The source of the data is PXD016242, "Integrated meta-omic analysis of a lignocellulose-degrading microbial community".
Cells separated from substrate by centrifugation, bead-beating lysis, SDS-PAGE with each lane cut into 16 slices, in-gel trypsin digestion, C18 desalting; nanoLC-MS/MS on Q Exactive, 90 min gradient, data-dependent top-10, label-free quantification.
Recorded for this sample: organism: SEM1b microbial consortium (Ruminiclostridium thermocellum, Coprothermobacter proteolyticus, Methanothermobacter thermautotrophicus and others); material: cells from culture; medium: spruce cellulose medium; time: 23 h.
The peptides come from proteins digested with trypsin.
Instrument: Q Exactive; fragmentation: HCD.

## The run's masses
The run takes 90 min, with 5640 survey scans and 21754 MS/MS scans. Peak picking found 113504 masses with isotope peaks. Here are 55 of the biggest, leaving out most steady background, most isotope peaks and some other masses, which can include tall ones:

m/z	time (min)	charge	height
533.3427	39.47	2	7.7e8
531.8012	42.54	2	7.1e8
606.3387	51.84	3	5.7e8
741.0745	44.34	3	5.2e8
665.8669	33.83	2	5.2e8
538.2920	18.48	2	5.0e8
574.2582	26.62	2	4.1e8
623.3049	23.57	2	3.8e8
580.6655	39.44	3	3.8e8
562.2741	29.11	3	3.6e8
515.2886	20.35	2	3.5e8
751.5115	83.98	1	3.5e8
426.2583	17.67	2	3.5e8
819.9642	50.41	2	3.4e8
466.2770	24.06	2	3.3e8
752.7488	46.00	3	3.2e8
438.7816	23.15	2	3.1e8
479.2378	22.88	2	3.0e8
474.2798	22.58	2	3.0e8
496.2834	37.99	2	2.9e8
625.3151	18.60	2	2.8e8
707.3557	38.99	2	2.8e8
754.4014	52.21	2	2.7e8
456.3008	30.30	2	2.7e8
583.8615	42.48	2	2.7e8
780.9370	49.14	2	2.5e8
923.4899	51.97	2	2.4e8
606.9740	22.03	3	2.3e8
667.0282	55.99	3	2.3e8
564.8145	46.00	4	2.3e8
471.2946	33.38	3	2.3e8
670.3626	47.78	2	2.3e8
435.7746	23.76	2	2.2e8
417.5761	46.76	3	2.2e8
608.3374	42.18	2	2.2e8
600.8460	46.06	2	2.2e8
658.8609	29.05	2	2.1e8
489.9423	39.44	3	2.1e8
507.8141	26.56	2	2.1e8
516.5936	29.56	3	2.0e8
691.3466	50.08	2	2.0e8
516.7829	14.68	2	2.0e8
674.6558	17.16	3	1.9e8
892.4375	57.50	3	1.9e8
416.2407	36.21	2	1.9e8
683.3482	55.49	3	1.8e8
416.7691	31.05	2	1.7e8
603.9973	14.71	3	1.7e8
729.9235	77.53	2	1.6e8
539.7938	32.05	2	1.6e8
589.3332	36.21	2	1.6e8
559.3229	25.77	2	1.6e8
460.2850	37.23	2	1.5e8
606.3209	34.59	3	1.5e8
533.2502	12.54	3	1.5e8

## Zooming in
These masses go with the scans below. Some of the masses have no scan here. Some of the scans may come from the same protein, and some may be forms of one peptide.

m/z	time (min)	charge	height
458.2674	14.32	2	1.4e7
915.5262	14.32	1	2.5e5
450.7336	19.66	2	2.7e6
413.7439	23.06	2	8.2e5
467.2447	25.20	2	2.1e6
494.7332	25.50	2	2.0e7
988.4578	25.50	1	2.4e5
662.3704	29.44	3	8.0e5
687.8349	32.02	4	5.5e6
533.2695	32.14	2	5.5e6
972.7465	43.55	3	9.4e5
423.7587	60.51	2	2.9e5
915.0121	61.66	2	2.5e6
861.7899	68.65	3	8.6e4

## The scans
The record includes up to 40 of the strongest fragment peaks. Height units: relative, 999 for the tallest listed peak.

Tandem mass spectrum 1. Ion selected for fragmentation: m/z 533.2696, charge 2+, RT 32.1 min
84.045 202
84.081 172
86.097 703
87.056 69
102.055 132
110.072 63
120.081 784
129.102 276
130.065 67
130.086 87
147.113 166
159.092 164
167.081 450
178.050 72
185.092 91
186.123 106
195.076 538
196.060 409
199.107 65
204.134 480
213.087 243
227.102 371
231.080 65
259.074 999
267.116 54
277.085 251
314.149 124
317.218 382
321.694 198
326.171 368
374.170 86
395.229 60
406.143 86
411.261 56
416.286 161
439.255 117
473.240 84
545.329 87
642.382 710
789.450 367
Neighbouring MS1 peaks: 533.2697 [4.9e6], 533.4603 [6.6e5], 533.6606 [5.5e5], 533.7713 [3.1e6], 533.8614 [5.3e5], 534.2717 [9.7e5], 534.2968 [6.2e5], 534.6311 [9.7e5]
Peaks accounted for: 147.113 is y1 | 204.134 is y2 | 317.218 is y3 | 416.286 is y4 | 545.329 is y5 | 642.382 is y6 | 321.694 is y6^2 | 129.102 is y1-H2O | 130.086 is y1-NH3 | 186.123 is y2-H2O | 406.143 is b3-H2O | 102.055 is a1 | 326.171 is internal PEV | 439.255 is internal PEVL | 84.045 is imm. E-H2O | 84.081 is imm. K-NH3 | 86.097 is imm. L/I
Call: EMYPEVLGK
Match confidence: confident
Protein: Extracellular ligand-binding receptor (TEPIRE1_1743, U4QJA4, Tepidanaerobacter acetatoxydans)

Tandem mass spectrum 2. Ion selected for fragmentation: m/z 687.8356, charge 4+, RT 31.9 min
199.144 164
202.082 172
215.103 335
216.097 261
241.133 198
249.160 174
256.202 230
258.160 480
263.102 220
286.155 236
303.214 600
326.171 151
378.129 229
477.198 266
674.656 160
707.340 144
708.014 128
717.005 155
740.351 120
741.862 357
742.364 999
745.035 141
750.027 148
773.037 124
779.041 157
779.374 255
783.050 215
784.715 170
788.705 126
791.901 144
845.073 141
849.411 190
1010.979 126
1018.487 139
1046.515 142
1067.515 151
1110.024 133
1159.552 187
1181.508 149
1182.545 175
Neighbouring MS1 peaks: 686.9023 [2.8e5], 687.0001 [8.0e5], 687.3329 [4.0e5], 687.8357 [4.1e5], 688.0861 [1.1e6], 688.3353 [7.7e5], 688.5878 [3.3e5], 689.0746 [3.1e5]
Peaks accounted for: no ion series assigned
Call: no confident match

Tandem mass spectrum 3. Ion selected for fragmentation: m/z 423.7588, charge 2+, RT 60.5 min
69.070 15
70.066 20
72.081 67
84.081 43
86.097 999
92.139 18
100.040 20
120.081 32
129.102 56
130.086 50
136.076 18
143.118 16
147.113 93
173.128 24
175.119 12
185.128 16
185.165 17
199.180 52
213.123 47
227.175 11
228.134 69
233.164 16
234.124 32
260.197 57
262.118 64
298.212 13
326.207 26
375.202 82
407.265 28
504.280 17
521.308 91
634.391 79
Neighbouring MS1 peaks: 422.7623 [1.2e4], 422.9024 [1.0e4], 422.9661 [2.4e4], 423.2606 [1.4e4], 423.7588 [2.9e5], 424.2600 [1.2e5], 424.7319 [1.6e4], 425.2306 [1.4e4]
Peaks accounted for: 147.113 is y1 | 260.197 is y2 | 407.265 is y3 | 521.308 is y4 | 634.391 is y5 | 100.040 is b1 | 213.123 is b2 | 326.207 is b3 | 129.102 is y1-H2O | 130.086 is y1-NH3 | 504.280 is y4-NH3 | 185.128 is a2 | 298.212 is a3 | 199.180 is internal LI-CO | 227.175 is internal LI | 228.134 is internal IN | 234.124 is internal NF-CO | 262.118 is internal NF | 375.202 is internal INF | 84.081 is imm. K-NH3 | 86.097 is imm. L/I | 120.081 is imm. F
Call: [Acetyl]-GLINFIK
Match confidence: confident
Protein: Membrane protease subunit, stomatin/prohibitin family, contains C-terminal Zn-ribbon domain (Cthe_1756, A3DG98, Acetivibrio thermocellus)

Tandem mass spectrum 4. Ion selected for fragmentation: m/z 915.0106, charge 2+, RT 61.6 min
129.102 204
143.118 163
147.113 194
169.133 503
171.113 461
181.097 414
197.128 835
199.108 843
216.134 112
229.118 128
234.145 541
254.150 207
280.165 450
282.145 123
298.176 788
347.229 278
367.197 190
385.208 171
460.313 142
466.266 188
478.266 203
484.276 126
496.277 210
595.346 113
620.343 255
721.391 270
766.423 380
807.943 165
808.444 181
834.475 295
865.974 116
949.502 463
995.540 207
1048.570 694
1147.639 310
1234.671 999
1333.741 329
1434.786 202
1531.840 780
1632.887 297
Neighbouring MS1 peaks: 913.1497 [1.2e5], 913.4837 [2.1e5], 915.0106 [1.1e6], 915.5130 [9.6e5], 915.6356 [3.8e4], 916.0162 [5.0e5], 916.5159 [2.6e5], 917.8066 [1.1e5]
Peaks accounted for: no ion series assigned
Call: not identified

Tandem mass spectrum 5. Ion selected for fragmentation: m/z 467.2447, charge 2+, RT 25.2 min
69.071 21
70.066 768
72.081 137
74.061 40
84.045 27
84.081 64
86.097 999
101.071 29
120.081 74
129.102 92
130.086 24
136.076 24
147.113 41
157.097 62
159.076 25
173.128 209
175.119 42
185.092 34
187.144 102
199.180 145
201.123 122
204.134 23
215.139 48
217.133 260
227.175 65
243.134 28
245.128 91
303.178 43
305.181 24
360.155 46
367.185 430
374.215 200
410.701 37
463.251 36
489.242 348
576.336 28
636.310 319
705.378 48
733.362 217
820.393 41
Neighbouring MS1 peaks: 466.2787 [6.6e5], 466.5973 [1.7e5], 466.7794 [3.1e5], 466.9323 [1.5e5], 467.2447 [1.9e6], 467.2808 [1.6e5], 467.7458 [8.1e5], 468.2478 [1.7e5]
Peaks accounted for: 175.119 is y1 | 303.178 is y3 | 374.215 is y4 | 489.242 is y5 | 636.310 is y6 | 733.362 is y7 | 367.185 is y7^2 | 820.393 is y8 | 410.701 is y8^2 | 201.123 is b2 | 173.128 is a2 | 157.097 is internal SP-CO | 185.092 is internal SP | 217.133 is internal PF-CO | 245.128 is internal PF | 360.155 is internal PFD | 70.066 is imm. P | 86.097 is imm. L/I | 120.081 is imm. F
Call: ISPFDAAGR
Match confidence: confident
Protein: Peptide chain release factor 2 (prfB, L0RXI2, Tepidanaerobacter acetatoxydans)
Likely interfering peptide: LLEIASTGK [z=2] - 147.113 is y1 | 204.134 is y2 | 227.175 is b2 | 305.181 is y3 | 463.251 is y5 | 576.336 is y6 | 705.378 is y7

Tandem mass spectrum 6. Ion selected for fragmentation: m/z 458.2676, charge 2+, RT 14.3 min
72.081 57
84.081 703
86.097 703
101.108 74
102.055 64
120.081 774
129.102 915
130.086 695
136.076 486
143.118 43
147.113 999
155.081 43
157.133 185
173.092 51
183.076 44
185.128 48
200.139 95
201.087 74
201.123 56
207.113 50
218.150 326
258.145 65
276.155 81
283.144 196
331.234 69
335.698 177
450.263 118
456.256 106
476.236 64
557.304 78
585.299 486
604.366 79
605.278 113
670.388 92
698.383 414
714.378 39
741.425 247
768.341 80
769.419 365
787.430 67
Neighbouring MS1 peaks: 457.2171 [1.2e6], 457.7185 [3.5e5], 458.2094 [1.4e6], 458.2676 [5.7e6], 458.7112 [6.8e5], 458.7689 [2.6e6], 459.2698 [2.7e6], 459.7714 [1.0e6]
Peaks accounted for: 147.113 is y1 | 218.150 is y2 | 331.234 is y3 | 185.128 is b2 | 456.256 is b4 | 585.299 is b5 | 698.383 is b6 | 769.419 is b7 | 129.102 is y1-H2O | 130.086 is y1-NH3 | 200.139 is y2-H2O | 201.123 is y2-NH3 | 714.378 is y6-NH3 | 157.133 is a2 | 557.304 is a5 | 670.388 is a6 | 741.425 is a7 | 84.081 is imm. K-NH3 | 86.097 is imm. L/I | 101.108 is imm. K | 102.055 is imm. E
Call: AIRDEIAK
Match confidence: probable
Protein: Extracellular ligand-binding receptor (TEPIRE1_1743, U4QJA4, Tepidanaerobacter acetatoxydans)

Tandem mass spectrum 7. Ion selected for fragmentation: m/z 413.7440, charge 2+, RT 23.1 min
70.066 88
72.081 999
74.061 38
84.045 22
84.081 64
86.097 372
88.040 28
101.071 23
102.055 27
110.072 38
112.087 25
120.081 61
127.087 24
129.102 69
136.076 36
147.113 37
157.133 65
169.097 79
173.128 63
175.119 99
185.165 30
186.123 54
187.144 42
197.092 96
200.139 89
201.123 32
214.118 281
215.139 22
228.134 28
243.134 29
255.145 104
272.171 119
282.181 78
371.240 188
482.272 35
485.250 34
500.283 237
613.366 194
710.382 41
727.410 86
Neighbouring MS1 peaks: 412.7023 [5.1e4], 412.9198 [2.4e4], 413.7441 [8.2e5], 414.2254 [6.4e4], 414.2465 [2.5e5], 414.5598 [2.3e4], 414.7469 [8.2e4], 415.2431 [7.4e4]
Peaks accounted for: 175.119 is y1 | 272.171 is y2 | 371.240 is y3 | 500.283 is y4 | 613.366 is y5 | 727.410 is y6 | 214.118 is b2 | 255.145 is y2-NH3 | 482.272 is y4-H2O | 710.382 is y6-NH3 | 197.092 is b2-NH3 | 186.123 is a2 | 200.139 is internal NI-CO | 215.139 is internal IE-CO | 228.134 is internal NI | 243.134 is internal IE | 70.066 is imm. P | 72.081 is imm. V | 84.045 is imm. E-H2O | 86.097 is imm. L/I | 102.055 is imm. E | 112.087 is imm. R-NH3
Call: VNIEVPR
Match confidence: confident
Protein: Chaperone protein DnaJ (dnaJ, A3DF24, Acetivibrio thermocellus)

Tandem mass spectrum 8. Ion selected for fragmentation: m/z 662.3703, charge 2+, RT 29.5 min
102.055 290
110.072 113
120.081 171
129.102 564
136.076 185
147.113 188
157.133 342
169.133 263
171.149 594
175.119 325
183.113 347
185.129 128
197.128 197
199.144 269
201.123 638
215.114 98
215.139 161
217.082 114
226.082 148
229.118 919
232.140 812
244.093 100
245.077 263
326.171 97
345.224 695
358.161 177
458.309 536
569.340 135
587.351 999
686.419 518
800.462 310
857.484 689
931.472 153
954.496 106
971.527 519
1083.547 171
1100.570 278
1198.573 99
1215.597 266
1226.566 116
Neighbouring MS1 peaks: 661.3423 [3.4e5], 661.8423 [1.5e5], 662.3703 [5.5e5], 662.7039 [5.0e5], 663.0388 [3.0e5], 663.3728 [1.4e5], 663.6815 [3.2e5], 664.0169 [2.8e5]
Peaks accounted for: no ion series assigned
Call: unassigned

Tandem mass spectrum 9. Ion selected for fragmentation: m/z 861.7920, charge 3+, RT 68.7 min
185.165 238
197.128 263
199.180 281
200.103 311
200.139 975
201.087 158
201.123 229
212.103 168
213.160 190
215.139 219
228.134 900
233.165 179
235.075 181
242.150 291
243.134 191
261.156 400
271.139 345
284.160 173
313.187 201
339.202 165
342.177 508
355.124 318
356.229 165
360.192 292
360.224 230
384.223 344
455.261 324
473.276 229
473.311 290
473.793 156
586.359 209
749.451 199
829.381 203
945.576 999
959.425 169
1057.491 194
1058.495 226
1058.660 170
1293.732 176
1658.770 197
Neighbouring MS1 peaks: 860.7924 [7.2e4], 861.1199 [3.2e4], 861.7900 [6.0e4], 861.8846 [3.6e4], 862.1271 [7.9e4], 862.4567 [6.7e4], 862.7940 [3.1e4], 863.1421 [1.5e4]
Peaks accounted for: 261.156 is y2 | 360.224 is y3 | 473.311 is y4 | 749.451 is y6 | 945.576 is y8 | 1058.660 is y9 | 228.134 is b2 | 342.177 is b3 | 455.261 is b4 | 200.139 is a2 | 185.165 is internal LV-CO | 197.128 is internal PV | 201.123 is internal IS | 213.160 is internal LV | 215.139 is internal EI-CO | 235.075 is internal SM[Oxidation] | 243.134 is internal EI | 360.192 is internal PVY | 473.276 is internal LPVY | 586.359 is internal PVYLL
Call: NINISEIEQSYSM[Oxidation]LPVYLLVNK
Match confidence: probable
Protein: DNA helicase PriA (Cthe_0400, A3DCF9, Acetivibrio thermocellus)

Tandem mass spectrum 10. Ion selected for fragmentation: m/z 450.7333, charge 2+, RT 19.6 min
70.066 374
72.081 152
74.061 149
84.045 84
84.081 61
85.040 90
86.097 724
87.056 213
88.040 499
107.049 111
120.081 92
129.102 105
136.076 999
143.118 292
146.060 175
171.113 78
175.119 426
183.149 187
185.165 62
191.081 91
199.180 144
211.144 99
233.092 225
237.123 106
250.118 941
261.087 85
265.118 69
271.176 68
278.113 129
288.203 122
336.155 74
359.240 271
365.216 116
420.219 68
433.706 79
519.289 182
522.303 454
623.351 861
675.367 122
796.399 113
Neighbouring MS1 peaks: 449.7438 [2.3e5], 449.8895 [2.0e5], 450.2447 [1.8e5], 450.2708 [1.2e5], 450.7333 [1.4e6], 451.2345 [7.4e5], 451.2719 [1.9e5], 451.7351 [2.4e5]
Peaks accounted for: 175.119 is y1 | 288.203 is y2 | 359.240 is y3 | 522.303 is y4 | 623.351 is y5 | 278.113 is b2 | 271.176 is y2-NH3 | 261.087 is b2-NH3 | 87.056 is a1 | 250.118 is a2 | 237.123 is internal YT-CO | 265.118 is internal YT | 336.155 is internal TYA | 74.061 is imm. T | 86.097 is imm. L/I | 136.076 is imm. Y
Call: NYTYAIR
Match confidence: likely

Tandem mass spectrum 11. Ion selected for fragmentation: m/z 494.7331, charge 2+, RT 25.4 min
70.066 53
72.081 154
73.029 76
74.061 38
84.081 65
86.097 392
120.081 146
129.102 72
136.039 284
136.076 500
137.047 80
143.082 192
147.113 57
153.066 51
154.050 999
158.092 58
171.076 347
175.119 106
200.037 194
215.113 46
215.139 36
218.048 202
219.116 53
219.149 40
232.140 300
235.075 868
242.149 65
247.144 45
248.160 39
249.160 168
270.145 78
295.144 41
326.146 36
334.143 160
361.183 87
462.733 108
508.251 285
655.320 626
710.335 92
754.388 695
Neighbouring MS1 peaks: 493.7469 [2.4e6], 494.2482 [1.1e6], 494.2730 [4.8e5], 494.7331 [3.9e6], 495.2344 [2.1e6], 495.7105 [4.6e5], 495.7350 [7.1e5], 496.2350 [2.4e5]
Peaks accounted for: 175.119 is y1 | 232.140 is y2 | 361.183 is y3 | 508.251 is y4 | 655.320 is y5 | 754.388 is y6 | 235.075 is b2 | 334.143 is b3 | 158.092 is y1-NH3 | 215.113 is y2-NH3 | 171.076 is b2-CH4SO | 270.145 is b3-CH4SO | 462.733 is prec-CH4SO^2 | 219.149 is internal VF-CO | 247.144 is internal VF | 295.144 is internal FF | 72.081 is imm. V | 120.081 is imm. F
Call: SM[Oxidation]VFFEGR
Match confidence: confident
Protein: Uroporphyrinogen decarboxylase (URO-D) domain-containing protein (TEPIRE1_0323, F4LTG1, Tepidanaerobacter acetatoxydans)

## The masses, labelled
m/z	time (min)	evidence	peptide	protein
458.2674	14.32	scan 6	AIRDEIAK	Extracellular ligand-binding receptor (U4QJA4)
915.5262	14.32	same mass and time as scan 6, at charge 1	AIRDEIAK	Extracellular ligand-binding receptor (U4QJA4)
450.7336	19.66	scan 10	NYTYAIR (uncertain)	-
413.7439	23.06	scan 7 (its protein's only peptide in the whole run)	VNIEVPR	dnaJ (rests on one peptide)
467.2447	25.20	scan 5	ISPFDAAGR	prfB
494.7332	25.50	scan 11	SM[Oxidation]VFFEGR	Uroporphyrinogen decarboxylase (URO-D) domain-containing protein (F4LTG1)
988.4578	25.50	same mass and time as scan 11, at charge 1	SM[Oxidation]VFFEGR	Uroporphyrinogen decarboxylase (URO-D) domain-containing protein (F4LTG1)
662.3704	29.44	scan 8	unassigned	-
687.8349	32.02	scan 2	unassigned	-
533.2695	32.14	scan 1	EMYPEVLGK	Extracellular ligand-binding receptor (U4QJA4)
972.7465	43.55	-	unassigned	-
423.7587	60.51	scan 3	[Acetyl]-GLINFIK	Membrane protease subunit, stomatin/prohibitin family, contains C-terminal Zn-ribbon domain (A3DG98)
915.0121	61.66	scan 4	unassigned	-
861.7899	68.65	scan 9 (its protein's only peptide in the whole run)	NINISEIEQSYSM[Oxidation]LPVYLLVNK	DNA helicase PriA (A3DCF9) (rests on one peptide)

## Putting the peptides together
- Scans 1 and 6: 2 peptides of Extracellular ligand-binding receptor (TEPIRE1_1743, U4QJA4, Tepidanaerobacter acetatoxydans). These scans cover residues 79-87 and 352-359 of its 401 residues.